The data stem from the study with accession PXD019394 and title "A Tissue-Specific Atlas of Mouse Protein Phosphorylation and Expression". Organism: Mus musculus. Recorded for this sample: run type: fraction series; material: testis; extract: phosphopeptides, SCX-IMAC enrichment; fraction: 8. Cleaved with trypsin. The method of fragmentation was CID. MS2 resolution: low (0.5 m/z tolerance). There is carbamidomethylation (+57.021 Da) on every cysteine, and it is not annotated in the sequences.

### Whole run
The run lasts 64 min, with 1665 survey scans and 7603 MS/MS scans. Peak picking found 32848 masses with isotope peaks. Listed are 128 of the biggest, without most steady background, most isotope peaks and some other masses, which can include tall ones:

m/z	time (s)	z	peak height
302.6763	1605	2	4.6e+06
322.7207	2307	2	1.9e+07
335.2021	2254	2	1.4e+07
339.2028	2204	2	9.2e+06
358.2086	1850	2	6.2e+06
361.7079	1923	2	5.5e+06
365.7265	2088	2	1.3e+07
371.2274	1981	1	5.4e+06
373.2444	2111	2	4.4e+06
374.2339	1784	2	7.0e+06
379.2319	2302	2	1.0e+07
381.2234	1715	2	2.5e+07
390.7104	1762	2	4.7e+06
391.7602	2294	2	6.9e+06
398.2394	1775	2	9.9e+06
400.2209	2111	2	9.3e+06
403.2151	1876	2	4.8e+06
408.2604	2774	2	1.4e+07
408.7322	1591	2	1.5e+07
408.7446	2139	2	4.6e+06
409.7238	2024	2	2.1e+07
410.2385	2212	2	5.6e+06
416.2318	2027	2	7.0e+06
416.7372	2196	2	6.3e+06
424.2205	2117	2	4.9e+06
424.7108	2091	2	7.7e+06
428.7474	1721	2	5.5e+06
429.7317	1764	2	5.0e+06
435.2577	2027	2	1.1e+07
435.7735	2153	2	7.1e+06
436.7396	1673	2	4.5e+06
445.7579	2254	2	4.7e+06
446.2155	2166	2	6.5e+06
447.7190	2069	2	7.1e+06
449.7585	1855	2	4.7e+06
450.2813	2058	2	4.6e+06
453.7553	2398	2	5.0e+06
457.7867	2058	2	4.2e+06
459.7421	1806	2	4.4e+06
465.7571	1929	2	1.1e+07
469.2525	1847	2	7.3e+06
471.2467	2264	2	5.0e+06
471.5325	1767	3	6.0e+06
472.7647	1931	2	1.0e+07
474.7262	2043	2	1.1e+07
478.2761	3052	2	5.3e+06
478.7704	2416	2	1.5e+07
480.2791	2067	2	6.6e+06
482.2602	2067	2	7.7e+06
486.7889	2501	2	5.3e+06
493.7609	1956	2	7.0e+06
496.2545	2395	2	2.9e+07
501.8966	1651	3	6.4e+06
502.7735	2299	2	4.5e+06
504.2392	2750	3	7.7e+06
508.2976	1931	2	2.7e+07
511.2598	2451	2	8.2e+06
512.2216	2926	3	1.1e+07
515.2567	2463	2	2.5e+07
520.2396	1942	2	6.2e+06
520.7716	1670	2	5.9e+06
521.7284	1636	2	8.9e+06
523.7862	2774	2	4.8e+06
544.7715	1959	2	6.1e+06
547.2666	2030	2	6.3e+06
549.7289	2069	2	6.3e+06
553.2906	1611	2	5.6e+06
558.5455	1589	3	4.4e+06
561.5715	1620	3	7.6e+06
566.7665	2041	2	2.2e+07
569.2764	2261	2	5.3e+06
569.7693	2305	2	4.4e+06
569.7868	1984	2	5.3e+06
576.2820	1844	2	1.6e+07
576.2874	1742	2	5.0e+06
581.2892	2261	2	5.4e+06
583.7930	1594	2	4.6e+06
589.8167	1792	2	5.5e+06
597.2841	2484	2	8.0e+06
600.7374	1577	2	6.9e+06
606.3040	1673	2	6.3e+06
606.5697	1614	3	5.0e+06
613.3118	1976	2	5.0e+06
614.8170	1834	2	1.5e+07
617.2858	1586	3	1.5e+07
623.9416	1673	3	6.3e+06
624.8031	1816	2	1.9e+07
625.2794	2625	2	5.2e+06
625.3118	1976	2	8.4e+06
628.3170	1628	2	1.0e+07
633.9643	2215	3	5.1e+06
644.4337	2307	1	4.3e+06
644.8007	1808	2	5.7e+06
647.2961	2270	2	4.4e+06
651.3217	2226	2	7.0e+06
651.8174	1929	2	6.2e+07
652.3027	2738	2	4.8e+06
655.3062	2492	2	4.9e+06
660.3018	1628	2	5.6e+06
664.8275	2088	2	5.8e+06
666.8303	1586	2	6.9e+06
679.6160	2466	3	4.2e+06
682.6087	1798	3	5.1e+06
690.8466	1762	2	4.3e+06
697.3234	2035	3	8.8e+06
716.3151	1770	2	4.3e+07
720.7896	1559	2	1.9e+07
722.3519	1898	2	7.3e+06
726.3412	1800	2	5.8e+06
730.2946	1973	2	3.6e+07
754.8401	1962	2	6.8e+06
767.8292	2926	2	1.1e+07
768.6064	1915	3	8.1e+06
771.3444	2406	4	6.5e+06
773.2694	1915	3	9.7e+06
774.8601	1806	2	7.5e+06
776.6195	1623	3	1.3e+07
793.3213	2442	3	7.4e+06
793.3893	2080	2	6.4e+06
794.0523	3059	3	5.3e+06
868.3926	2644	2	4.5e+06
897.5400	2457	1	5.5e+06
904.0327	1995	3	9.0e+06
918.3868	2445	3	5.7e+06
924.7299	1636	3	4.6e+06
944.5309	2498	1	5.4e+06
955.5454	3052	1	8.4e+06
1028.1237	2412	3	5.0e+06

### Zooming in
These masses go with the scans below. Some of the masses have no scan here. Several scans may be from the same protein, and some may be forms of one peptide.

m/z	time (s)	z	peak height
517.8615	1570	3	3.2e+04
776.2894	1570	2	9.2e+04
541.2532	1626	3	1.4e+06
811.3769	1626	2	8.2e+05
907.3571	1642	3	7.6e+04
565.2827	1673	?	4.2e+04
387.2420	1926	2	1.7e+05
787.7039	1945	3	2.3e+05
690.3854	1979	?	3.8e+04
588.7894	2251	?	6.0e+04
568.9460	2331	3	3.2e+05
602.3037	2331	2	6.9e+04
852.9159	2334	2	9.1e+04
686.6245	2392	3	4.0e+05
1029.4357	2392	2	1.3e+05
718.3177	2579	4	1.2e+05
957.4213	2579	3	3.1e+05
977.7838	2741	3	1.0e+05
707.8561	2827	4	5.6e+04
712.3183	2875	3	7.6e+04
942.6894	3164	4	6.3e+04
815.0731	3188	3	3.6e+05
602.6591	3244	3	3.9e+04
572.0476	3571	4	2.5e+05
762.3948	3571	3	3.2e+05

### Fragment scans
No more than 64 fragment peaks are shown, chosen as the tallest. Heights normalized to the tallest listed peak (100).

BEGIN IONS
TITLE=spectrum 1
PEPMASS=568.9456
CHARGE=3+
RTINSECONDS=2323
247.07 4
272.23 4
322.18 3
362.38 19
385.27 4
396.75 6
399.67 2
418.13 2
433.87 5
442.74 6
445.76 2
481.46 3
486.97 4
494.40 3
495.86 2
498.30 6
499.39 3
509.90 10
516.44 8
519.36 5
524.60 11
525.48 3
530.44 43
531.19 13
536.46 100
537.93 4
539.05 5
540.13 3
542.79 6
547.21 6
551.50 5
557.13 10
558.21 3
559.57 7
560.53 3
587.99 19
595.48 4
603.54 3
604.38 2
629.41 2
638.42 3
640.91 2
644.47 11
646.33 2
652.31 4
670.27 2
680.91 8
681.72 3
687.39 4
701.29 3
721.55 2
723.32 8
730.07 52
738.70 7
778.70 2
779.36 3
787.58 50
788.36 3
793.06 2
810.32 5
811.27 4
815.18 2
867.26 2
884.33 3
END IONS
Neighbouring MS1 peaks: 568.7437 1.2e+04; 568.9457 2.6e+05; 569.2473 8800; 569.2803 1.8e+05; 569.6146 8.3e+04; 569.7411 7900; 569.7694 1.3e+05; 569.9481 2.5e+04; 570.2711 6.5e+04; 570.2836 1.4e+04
Explained peaks: 272.23 y2, 385.27 y3, 498.30 y4, 723.32 y6, 362.38 y6^2+, 509.90 y8^2+, 587.99 y9^2+, 644.47 y10^2+, 730.07 y12^2+, 787.58 y13^2+, 247.07 b2, 418.13 b4, 687.39 b6, 884.33 b8-H3PO4, 442.74 b8-H3PO4^2+, 536.46 parent-H3PO4^3+
Candidate peptides: {"MDGNLRQS[+79.9663]PQLLPR": "99%"}
From: Metaxin (Mtx3, D3YTP3)

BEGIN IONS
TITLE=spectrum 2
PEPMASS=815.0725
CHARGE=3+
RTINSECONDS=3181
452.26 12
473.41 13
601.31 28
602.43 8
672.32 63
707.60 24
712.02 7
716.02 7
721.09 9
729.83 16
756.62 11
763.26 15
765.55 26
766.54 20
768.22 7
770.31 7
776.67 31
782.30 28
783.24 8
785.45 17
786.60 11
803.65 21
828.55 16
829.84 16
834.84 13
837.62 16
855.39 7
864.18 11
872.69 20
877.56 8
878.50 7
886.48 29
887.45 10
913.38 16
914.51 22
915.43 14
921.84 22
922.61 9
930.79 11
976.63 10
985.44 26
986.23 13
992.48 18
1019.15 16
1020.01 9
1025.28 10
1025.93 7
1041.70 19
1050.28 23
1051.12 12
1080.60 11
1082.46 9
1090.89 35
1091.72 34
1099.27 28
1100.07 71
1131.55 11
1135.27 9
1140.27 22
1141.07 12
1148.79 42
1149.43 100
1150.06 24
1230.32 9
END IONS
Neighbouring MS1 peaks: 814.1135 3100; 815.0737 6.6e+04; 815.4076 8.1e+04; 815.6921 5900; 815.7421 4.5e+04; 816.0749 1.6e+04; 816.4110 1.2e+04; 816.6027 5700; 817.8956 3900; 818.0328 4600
Explained peaks: 473.41 y4, 601.31 y5, 672.32 y6, 785.45 y7, 914.51 y8, 985.44 y9, 1019.15 y19^2+, 729.83 b14^2+, 765.55 b15^2+, 829.84 b16^2+, 886.48 b17^2+, 921.84 b18^2+, 1149.43 b22^2+, 855.39 b8-H2O, 837.62 b17-H3PO4^2+, 877.56 b17-H2O^2+, 602.43 y5 isotope, 786.60 y7 isotope, 915.43 y8 isotope
Candidate peptides: {"VHGLPTTS[+79.9663]PSGVNMAELAQQVVK": "70%", "VHGLPTTSPS[+79.9663]GVNMAELAQQVVK": "20%", "VHGLPT[+79.9663]TSPSGVNMAELAQQVVK": "5%"}
The peaks do not settle the modification site.
From: Transcription factor EB (Tfeb, Q9R210)

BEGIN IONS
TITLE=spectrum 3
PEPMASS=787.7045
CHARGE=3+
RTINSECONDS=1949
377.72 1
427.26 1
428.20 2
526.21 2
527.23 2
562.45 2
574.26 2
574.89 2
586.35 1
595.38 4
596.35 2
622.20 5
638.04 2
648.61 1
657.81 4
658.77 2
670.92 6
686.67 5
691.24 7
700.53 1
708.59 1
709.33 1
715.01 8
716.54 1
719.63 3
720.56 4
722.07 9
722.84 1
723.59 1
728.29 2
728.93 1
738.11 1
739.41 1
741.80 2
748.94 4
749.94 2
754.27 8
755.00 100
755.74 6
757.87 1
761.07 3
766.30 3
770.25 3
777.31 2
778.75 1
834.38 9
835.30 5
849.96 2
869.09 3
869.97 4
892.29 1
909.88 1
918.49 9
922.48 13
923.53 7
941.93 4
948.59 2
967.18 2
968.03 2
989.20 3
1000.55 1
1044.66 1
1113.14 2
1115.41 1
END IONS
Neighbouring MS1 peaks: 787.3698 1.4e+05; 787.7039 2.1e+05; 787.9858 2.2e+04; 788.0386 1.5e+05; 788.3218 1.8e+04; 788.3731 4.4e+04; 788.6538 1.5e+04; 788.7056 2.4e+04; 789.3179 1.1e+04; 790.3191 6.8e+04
Explained peaks: 754.27 y8, 922.48 y10, 574.26 y12^2+, 657.81 y13^2+, 834.38 y17^2+, 526.21 b5, 869.09 y18-H3PO4^2+, 1115.41 b11-H3PO4, 670.92 b13-H3PO4^2+, 755.00 parent-H3PO4^3+
Candidate peptides: {"FAAHVS[+79.9663]PAQGS[+79.9663]PKPAPAASPGVR selected as M+1": "99%"}
From: Transcription factor EB (Tfeb, Q9R210)

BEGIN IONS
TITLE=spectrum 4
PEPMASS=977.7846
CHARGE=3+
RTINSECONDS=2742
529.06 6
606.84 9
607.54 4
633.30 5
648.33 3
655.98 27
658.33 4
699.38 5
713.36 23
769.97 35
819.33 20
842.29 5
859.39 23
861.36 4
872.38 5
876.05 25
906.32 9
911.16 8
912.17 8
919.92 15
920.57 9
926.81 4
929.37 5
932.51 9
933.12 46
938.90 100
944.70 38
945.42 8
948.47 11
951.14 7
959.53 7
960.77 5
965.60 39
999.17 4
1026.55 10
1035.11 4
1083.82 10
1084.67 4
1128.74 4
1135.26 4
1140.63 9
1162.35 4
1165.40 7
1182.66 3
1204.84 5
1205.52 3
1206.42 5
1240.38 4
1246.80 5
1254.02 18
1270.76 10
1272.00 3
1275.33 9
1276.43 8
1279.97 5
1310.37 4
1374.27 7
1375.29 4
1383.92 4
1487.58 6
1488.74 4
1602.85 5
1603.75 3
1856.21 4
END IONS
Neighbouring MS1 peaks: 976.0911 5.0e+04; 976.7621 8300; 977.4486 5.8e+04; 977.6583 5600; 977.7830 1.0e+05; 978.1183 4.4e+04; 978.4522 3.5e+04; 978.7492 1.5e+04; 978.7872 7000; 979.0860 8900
Explained peaks: 658.33 y5, 959.53 y8, 655.98 y11^2+, 713.36 y12^2+, 769.97 y13^2+, 819.33 y14^2+, 876.05 y15^2+, 1026.55 y18^2+, 1083.82 y19^2+, 1140.63 y20^2+, 1254.02 y22^2+, 606.84 y11-H3PO4^2+, 919.92 y17-H3PO4^2+, 1035.11 y19-H3PO4^2+, 859.39 y23-H3PO4^3+, 633.30 b5-H2O, 861.36 b7-H2O, 648.33 b12-H3PO4^2+, 1270.76 b22-H2O^2+, 944.70 parent-H3PO4^3+
Candidate peptides: {"EKS[+79.9663]PEIDDSVIVIDSS[+79.9663]PTSIREPEK selected as M+1": "80%", "EKS[+79.9663]PEIDDSVIVIDS[+79.9663]SPTSIREPEK selected as M+1": "15%"}
The peaks do not settle the modification site.
From: ATPase family AAA domain-containing protein 5 (Atad5, Q4QY64)

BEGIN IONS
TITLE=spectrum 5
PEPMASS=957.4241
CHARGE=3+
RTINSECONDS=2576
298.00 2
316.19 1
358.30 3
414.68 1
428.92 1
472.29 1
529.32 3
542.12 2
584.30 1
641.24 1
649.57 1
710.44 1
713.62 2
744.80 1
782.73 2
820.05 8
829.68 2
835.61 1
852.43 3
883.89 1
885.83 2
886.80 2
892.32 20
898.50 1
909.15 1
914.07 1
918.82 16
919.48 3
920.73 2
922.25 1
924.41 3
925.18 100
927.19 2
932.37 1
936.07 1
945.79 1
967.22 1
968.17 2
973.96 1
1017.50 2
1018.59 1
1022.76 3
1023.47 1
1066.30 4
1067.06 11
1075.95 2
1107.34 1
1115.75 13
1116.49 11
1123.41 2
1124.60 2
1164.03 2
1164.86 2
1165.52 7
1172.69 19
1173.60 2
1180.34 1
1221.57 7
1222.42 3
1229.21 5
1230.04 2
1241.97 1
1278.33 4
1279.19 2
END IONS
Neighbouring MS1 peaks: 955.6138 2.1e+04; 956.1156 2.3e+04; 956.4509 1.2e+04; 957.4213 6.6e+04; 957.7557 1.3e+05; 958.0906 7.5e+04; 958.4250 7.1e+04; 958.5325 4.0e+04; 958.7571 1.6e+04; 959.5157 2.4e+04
Explained peaks: 358.30 y6^2+, 713.62 y12^2+, 1115.75 y18^2+, 1278.33 y21^2+, 542.12 b5, 1066.30 y18-H3PO4^2+, 1172.69 y20-H3PO4^2+, 1229.21 y21-H3PO4^2+, 918.82 y15^2+ or y16-H3PO4^2+, 925.18 parent-H3PO4^3+
Candidate peptides: {"DTVIIVS[+79.9663]EPS[+79.9663]EDEESHDLPSVTRR": "95%"}
From: SWI/SNF-related matrix-associated actin-dependent regulator of chromatin subfamily A containing DEAD/H box 1 (Smarcad1, Q04692)

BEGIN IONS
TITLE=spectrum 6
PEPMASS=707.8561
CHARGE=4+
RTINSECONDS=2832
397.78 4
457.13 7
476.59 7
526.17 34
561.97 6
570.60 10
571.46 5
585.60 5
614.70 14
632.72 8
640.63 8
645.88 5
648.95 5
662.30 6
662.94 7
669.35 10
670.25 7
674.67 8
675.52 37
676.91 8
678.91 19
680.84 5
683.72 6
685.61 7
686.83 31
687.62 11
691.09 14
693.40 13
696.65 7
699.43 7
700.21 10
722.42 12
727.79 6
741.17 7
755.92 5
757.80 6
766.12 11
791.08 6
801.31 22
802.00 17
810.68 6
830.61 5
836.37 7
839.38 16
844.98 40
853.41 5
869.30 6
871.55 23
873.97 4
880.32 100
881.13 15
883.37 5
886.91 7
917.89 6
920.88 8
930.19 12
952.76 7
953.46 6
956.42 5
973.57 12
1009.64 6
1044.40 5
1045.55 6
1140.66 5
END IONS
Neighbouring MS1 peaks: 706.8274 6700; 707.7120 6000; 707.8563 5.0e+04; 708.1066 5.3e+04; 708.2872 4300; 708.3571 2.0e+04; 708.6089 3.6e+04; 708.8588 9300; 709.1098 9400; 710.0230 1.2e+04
Explained peaks: 953.46 y8, 678.91 y13^2+, 722.42 y14^2+, 766.12 y15^2+, 801.31 y16^2+, 844.98 y17^2+, 880.32 y18^2+, 930.19 y19^2+, 973.57 y20^2+, 883.37 b12, 1140.66 b15, 693.40 b18^2+, 871.55 y18-H2O^2+
Candidate peptides: {"ATAAAAAAAAAASVASASSSSTAGS[+79.9663]PTVLTKK": "50%", "ATAAAAAAAAAASVASASSSS[+79.9663]TAGSPTVLTKK": "10%", "ATAAAAAAAAAASVASASSS[+79.9663]STAGSPTVLTKK": "10%", "ATAAAAAAAAAASVASASSSSTAGSPTVLT[+79.9663]KK": "5%"}
The peaks do not settle the modification site.
From: Inner centromere protein (Incenp, Q9WU62), if the peptide is right

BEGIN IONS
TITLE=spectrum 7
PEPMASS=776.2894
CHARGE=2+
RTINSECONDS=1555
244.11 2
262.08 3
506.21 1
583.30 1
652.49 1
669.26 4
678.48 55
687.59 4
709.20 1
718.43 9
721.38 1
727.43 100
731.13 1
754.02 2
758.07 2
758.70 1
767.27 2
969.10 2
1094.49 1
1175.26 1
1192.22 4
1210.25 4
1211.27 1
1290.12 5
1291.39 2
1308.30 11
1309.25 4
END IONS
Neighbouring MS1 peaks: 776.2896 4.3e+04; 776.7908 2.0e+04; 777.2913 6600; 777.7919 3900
Explained peaks: 262.08 y2, 506.21 y4, 1308.30 y10, 1175.26 b9, 1210.25 y10-H3PO4, 1291.39 y10-NH3, 1192.22 b10-H3PO4, 727.43 parent-H3PO4^2+, 1309.25 y10 isotope
Candidate peptides: {"SRPIES[+79.9663]S[+79.9663]EEDSR": "99%"}
From: Bromodomain and WD repeat-containing protein 1 (Brwd1, Q921C3)

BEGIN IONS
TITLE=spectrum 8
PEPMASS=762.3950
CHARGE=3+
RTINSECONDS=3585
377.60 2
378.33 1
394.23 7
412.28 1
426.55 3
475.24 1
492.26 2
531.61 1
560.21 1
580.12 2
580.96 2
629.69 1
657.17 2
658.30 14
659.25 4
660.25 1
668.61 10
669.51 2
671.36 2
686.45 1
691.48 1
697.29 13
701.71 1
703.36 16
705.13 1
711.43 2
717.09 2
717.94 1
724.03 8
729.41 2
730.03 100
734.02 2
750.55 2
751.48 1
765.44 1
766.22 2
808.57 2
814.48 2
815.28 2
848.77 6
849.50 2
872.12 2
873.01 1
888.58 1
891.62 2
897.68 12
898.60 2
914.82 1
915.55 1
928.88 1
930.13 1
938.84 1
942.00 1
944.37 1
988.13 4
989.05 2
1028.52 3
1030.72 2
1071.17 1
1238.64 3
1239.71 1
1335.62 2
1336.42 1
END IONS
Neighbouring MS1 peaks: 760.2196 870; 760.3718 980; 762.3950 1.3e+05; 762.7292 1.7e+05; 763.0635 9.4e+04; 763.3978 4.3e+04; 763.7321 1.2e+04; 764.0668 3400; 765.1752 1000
Explained peaks: 671.36 y6, 1028.52 y9, 1238.64 y11, 1335.62 y12, 668.61 y12^2+, 717.09 y13^2+, 897.68 y16^2+, 988.13 y17^2+, 750.55 b13^2+, 658.30 b6-H3PO4, 426.55 b8-H3PO4^2+, 580.12 b11-H3PO4^2+, 730.03 parent-H3PO4^3+, 659.25 b6-H3PO4 isotope, 1239.71 y11 isotope, 1336.42 y12 isotope
Candidate peptides: {"GPRT[+79.9663]PS[+79.9663]PPPPILEDIILGKK": "99%"}
From: Zinc finger CCCH domain-containing protein 13 (Zc3h13, E9Q784)

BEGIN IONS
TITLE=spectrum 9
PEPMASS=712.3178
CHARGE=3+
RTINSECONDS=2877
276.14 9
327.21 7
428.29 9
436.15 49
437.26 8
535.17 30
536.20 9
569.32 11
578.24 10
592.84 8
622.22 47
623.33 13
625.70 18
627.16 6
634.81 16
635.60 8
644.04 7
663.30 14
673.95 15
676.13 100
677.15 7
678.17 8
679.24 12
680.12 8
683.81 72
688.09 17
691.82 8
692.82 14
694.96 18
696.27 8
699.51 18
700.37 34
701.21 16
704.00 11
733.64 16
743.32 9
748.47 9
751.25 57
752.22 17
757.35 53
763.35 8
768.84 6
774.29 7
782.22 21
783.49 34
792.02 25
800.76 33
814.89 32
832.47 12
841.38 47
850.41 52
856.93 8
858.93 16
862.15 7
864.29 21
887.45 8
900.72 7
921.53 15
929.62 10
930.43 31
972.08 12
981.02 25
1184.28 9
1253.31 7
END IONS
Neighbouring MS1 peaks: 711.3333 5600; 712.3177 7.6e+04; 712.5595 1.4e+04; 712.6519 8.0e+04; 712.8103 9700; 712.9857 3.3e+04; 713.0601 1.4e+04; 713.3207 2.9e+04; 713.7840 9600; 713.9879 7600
Explained peaks: 276.14 y2, 436.15 y3, 535.17 y4, 622.22 y5, 751.25 y6, 864.29 y7, 1184.28 b10, 592.84 b10^2+, 692.82 b12^2+, 757.35 b13^2+, 800.76 b14^2+, 850.41 b15^2+, 930.43 b16^2+, 981.02 b17^2+, 782.22 y14-H3PO4^2+, 627.16 b11-H2O^2+, 644.04 b12-H3PO4^2+, 683.81 b12-H2O^2+, 841.38 b15-H2O^2+, 921.53 b16-H2O^2+, 972.08 b17-H2O^2+, 437.26 y3 isotope, 623.33 y5 isotope, 752.22 y6 isotope
Candidate peptides: {"MKLTS[+79.9663]DAEDLSLESVCTR": "70%", "MKLT[+79.9663]SDAEDLSLESVCTR": "15%", "MKLTSDAEDLS[+79.9663]LESVCTR": "10%"}
The peaks do not settle the modification site.
From: Bromodomain and WD repeat-containing protein 1 (Brwd1, Q921C3)

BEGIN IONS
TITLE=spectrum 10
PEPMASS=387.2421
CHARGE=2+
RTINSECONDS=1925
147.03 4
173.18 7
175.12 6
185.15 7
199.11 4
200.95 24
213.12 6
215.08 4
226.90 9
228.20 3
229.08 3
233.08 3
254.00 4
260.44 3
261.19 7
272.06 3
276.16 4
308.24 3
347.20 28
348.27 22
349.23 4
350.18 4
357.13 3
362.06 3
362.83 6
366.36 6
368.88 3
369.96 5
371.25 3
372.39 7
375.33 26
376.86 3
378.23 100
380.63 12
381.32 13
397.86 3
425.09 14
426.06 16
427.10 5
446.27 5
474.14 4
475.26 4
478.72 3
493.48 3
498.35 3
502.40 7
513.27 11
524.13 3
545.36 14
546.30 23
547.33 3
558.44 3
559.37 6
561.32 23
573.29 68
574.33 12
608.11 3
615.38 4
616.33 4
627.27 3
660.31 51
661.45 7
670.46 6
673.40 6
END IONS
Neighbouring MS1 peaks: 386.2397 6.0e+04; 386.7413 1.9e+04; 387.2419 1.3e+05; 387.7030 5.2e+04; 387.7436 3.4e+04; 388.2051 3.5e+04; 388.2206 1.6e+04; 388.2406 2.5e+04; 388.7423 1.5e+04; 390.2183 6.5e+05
Explained peaks: 147.03 y1, 276.16 y2, 573.29 y5, 660.31 y6, 200.95 b2, 272.06 b3, 498.35 b5, 627.27 b6, 254.00 b3-H2O, 378.23 parent-H2O^2+, 574.33 y5 isotope, 661.45 y6 isotope
Candidate peptides: {"ISAIIEK": "55%"}
From: Protein Red (Ik, Q9Z1M8), if the peptide is right

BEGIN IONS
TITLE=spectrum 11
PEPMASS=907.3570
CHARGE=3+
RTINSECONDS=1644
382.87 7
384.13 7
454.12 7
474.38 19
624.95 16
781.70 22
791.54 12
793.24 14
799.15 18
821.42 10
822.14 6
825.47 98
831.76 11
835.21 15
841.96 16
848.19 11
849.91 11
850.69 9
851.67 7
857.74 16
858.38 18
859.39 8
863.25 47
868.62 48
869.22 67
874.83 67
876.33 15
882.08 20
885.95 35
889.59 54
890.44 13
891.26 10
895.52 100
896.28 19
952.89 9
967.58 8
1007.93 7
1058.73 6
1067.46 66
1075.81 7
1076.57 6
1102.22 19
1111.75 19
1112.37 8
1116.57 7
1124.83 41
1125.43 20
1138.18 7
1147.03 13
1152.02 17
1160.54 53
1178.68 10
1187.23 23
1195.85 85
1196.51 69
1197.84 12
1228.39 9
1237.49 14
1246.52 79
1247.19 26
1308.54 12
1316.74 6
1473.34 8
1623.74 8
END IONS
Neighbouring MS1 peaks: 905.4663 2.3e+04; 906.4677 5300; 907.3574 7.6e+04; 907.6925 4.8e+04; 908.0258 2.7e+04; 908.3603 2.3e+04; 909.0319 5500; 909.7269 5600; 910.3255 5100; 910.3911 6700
Explained peaks: 791.54 y9, 474.38 y10^2+, 624.95 y13^2+, 1067.46 y20^2+, 1160.54 y22^2+, 1195.85 y23^2+, 1246.52 y24^2+, 885.95 y17-H2O^2+, 1007.93 y19-H2O^2+, 1075.81 y21-H3PO4^2+, 1111.75 y22-H3PO4^2+, 1147.03 y23-H3PO4^2+, 1197.84 y24-H3PO4^2+, 1237.49 y24-H2O^2+, 384.13 b4-NH3, 454.12 b5-H2O, 1124.83 y21^2+ or b23-H3PO4^2+, 874.83 parent-H3PO4^3+
Candidate peptides: {"NNTAADTEDEES[+79.9663]DGEDRGGGTSGSLR": "70%", "NNTAADT[+79.9663]EDEESDGEDRGGGTSGSLR": "10%"}
The peaks do not settle the modification site.
From: Nipped-B-like protein (Nipbl, Q6KCD5), if the peptide is right

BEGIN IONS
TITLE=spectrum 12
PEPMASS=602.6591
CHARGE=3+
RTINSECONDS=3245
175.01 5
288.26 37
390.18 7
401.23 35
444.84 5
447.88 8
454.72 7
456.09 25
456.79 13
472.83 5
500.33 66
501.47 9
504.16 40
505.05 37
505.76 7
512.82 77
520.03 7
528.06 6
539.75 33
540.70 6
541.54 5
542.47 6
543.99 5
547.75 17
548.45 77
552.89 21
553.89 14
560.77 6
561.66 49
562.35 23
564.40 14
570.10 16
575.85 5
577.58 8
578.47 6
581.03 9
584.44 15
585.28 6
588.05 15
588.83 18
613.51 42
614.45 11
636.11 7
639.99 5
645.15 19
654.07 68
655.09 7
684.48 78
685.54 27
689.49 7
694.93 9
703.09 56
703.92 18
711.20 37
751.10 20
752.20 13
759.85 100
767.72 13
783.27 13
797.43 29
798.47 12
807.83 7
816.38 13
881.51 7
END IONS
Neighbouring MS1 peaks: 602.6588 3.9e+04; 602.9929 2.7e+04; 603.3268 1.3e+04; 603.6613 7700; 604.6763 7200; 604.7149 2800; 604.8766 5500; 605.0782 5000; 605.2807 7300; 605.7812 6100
Explained peaks: 175.01 y1, 288.26 y2, 401.23 y3, 500.33 y4, 613.51 y5, 684.48 y6, 797.43 y7, 528.06 y9^2+, 881.51 b8, 561.66 b10^2+, 654.07 b12^2+, 703.09 b13^2+, 759.85 b14^2+, 816.38 b15^2+, 783.27 b8-H3PO4, 456.09 b9-H3PO4^2+, 512.82 b10-H3PO4^2+, 552.89 b10-H2O^2+, 548.45 b11-H3PO4^2+, 711.20 b14-H3PO4^2+, 751.10 b14-H2O^2+, 767.72 b15-H3PO4^2+, 570.10 parent-H3PO4^3+, 501.47 y4 isotope, 614.45 y5 isotope, 685.54 y6 isotope, 798.47 y7 isotope
Candidate peptides: {"GSRGS[+79.9663]LNEQIALVLIR": "50%", "GS[+79.9663]RGSLNEQIALVLIR": "45%"}
The peaks do not settle the modification site.
From: Acyl-CoA-binding domain-containing protein 5 (Acbd5, Q5XG73)

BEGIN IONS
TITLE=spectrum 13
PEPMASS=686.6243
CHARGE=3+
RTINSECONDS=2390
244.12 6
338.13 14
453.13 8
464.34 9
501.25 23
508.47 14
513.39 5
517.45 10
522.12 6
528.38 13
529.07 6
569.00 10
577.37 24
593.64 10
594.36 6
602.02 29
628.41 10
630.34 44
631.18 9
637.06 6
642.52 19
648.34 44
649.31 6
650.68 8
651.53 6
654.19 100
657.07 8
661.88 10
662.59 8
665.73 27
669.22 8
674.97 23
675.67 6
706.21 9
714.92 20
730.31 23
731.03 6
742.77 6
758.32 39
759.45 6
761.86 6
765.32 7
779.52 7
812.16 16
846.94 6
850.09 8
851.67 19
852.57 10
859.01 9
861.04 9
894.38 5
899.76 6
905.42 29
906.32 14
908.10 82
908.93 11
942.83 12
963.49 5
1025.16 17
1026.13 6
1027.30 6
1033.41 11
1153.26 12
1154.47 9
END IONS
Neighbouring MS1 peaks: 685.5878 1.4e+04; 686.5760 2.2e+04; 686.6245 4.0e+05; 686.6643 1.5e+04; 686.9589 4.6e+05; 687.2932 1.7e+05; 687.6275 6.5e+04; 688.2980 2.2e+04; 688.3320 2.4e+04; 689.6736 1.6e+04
Explained peaks: 338.13 y2, 501.25 y3, 630.34 y4, 758.32 y5, 905.42 y6, 453.13 y6^2+, 1033.41 y7, 517.45 y7^2+, 908.10 y13^2+, 244.12 b2, 628.41 b5, 577.37 b9^2+, 650.68 b10^2+, 714.92 b11^2+, 779.52 b12^2+, 861.04 b13^2+, 942.83 b14^2+, 859.01 y13-H3PO4^2+, 963.49 y14-H2O^2+, 464.34 b8-H3PO4^2+, 528.38 b9-H3PO4^2+, 602.02 b10-H3PO4^2+, 665.73 b11-H3PO4^2+, 730.31 b12-H3PO4^2+, 812.16 b13-H3PO4^2+, 851.67 y12^2+ or b13-H2O^2+, 654.19 parent-H3PO4^3+, 631.18 y4 isotope, 759.45 y5 isotope, 906.32 y6 isotope
Candidate peptides: {"NELRDS[+79.9663]TEQFQEYYR": "85%", "NELRDST[+79.9663]EQFQEYYR": "10%"}
The peaks do not settle the modification site.
From: WD repeat-containing protein 47 (Wdr47, Q8CGF6)

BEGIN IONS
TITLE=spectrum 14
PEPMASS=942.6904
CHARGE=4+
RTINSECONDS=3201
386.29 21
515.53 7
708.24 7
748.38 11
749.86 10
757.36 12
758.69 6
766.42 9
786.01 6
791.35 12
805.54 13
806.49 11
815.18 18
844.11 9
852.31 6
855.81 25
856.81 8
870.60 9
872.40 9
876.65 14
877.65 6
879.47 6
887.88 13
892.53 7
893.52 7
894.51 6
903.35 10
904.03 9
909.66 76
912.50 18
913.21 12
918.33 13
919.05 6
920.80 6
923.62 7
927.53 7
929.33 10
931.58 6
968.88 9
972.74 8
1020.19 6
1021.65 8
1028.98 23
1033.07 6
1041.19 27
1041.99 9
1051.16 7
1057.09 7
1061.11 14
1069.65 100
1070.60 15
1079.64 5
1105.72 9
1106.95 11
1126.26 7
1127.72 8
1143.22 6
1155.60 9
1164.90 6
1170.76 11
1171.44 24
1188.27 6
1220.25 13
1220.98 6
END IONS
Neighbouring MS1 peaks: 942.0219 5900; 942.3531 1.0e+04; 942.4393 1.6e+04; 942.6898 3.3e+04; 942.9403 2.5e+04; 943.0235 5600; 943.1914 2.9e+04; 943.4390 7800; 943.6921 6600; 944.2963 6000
Explained peaks: 929.33 y9, 748.38 y15^2+, 805.54 y16^2+, 1041.19 y21^2+, 1069.65 y22^2+, 1126.26 y23^2+, 708.24 b12^2+, 844.11 b15^2+, 872.40 b16^2+, 1028.98 b19^2+, 1079.64 b20^2+, 1164.90 b22^2+, 766.42 b14-H3PO4^2+, 887.88 b17-H3PO4^2+, 923.62 b18-H3PO4^2+, 912.50 y18^2+ or y9-NH3
Candidate peptides: {"ANQSRPNS[+79.9663]S[+79.9663]ALETLGGEALTNGGLELPSSVTPSHSK selected as M+1": "30%", "ANQS[+79.9663]RPNSS[+79.9663]ALETLGGEALTNGGLELPSSVTPSHSK selected as M+1": "30%", "ANQS[+79.9663]RPNS[+79.9663]SALETLGGEALTNGGLELPSSVTPSHSK selected as M+1": "25%"}
The peaks do not settle the modification site.
From: Serine/threonine-protein kinase 10 (Stk10, O55098)

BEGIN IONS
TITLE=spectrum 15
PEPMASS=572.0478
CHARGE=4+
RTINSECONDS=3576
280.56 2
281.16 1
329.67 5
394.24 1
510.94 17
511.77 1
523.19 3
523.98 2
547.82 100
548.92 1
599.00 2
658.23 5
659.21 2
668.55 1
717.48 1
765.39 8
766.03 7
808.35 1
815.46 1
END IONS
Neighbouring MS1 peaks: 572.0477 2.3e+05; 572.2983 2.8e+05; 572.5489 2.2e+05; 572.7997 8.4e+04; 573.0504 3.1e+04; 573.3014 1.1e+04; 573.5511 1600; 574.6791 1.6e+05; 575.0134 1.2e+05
Explained peaks: 765.39 y14^2+, 510.94 y14^3+, 599.00 y16^3+, 394.24 b4-H3PO4, 658.23 b6-H3PO4, 329.67 b6-H3PO4^2+, 547.82 parent-H3PO4^4+, 659.21 b6-H3PO4 isotope
Candidate peptides: {"GPRT[+79.9663]PS[+79.9663]PPPPILEDIILGKK": "90%"}
From: Zinc finger CCCH domain-containing protein 13 (Zc3h13, E9Q784)

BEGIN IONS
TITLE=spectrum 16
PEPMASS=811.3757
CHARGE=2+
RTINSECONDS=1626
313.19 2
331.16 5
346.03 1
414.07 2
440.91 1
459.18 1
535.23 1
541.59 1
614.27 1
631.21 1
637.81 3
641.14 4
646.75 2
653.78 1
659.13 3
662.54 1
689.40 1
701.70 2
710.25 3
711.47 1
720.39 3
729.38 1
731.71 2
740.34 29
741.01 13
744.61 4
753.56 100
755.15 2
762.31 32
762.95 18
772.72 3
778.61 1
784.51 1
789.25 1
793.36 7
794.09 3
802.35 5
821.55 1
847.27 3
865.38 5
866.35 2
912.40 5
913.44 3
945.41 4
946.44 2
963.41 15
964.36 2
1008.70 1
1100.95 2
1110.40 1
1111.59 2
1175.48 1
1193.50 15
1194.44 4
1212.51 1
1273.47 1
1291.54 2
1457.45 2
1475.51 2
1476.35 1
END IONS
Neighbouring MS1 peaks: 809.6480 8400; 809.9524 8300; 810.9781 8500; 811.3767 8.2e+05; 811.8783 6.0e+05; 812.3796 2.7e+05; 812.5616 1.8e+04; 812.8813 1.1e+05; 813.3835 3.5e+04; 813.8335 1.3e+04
Explained peaks: 331.16 y3, 710.25 y6, 963.41 y8, 659.13 b6, 912.40 b8, 1291.54 b11, 865.38 y8-H3PO4, 945.41 y8-H2O, 641.14 b6-H2O, 1193.50 b11-H3PO4, 1457.45 b13-H2O, 762.31 parent-H3PO4^2+, 802.35 parent-H2O^2+, 913.44 b8 isotope, 964.36 y8 isotope
Candidate peptides: {"LSEEAEPRPTT[+79.9663]PSK": "98%"}
From: Serine/threonine-protein kinase 10 (Stk10, O55098)

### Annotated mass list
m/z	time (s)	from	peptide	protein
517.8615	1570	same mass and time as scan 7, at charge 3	SRPIES[+79.9663]S[+79.9663]EEDSR	Brwd1
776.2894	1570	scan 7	SRPIES[+79.9663]S[+79.9663]EEDSR	Brwd1
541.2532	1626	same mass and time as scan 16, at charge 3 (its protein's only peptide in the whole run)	LSEEAEPRPTT[+79.9663]PSK	Stk10 (rests on one peptide)
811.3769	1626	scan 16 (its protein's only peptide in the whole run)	LSEEAEPRPTT[+79.9663]PSK	Stk10 (rests on one peptide)
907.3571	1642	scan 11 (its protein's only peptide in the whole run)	NNTAADTEDEES[+79.9663]DGEDRGGGTSGSLR (uncertain)	Nipbl, if the peptide is right (rests on one peptide)
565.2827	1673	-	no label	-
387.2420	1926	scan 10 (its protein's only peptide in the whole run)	ISAIIEK (uncertain)	Ik, if the peptide is right (rests on one peptide)
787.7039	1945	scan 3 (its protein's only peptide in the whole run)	FAAHVS[+79.9663]PAQGS[+79.9663]PKPAPAASPGVR selected as M+1	Tfeb (rests on one peptide)
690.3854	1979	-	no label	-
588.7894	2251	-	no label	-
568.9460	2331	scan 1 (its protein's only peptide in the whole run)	MDGNLRQS[+79.9663]PQLLPR	Mtx3 (rests on one peptide)
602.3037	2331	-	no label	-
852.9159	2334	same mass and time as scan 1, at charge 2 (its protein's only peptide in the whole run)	MDGNLRQS[+79.9663]PQLLPR	Mtx3 (rests on one peptide)
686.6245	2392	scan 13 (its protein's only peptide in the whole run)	NELRDS[+79.9663]TEQFQEYYR (site uncertain)	Wdr47 (rests on one peptide)
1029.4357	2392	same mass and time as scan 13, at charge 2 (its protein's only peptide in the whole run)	NELRDS[+79.9663]TEQFQEYYR (site uncertain)	Wdr47 (rests on one peptide)
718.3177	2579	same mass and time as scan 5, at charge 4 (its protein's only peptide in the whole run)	DTVIIVS[+79.9663]EPS[+79.9663]EDEESHDLPSVTRR	Smarcad1 (rests on one peptide)
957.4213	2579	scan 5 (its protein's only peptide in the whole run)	DTVIIVS[+79.9663]EPS[+79.9663]EDEESHDLPSVTRR	Smarcad1 (rests on one peptide)
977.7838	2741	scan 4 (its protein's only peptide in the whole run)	EKS[+79.9663]PEIDDSVIVIDSS[+79.9663]PTSIREPEK selected as M+1 (site uncertain)	Atad5 (rests on one peptide)
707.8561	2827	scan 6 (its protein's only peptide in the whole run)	ATAAAAAAAAAASVASASSSSTAGS[+79.9663]PTVLTKK (only a guess)	Incenp, if the peptide is right (rests on one peptide)
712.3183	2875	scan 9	MKLTS[+79.9663]DAEDLSLESVCTR (site uncertain)	Brwd1
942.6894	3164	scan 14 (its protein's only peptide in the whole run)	ANQSRPNS[+79.9663]S[+79.9663]ALETLGGEALTNGGLELPSSVTPSHSK selected as M+1 (site uncertain)	Stk10 (rests on one peptide)
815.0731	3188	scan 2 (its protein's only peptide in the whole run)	VHGLPTTS[+79.9663]PSGVNMAELAQQVVK (site uncertain)	Tfeb (rests on one peptide)
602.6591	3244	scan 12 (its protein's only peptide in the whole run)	GSRGS[+79.9663]LNEQIALVLIR (site uncertain)	Acbd5 (rests on one peptide)
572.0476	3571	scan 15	GPRT[+79.9663]PS[+79.9663]PPPPILEDIILGKK	Zc3h13
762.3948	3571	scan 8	GPRT[+79.9663]PS[+79.9663]PPPPILEDIILGKK	Zc3h13

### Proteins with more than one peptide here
- Scans 2 and 3: 2 peptides of Transcription factor EB (Tfeb, Q9R210). These scans cover residues 103-125 and 324-346 of its 475 residues.
- Scans 7 and 9: 2 peptides of Bromodomain and WD repeat-containing protein 1 (Brwd1, Q921C3). These scans cover residues 1746-1757 and 1923-1940 of its 2304 residues.
- Scans 14 and 16: 2 peptides of Serine/threonine-protein kinase 10 (Stk10, O55098). These scans cover residues 446-481 and 940-953 of its 966 residues.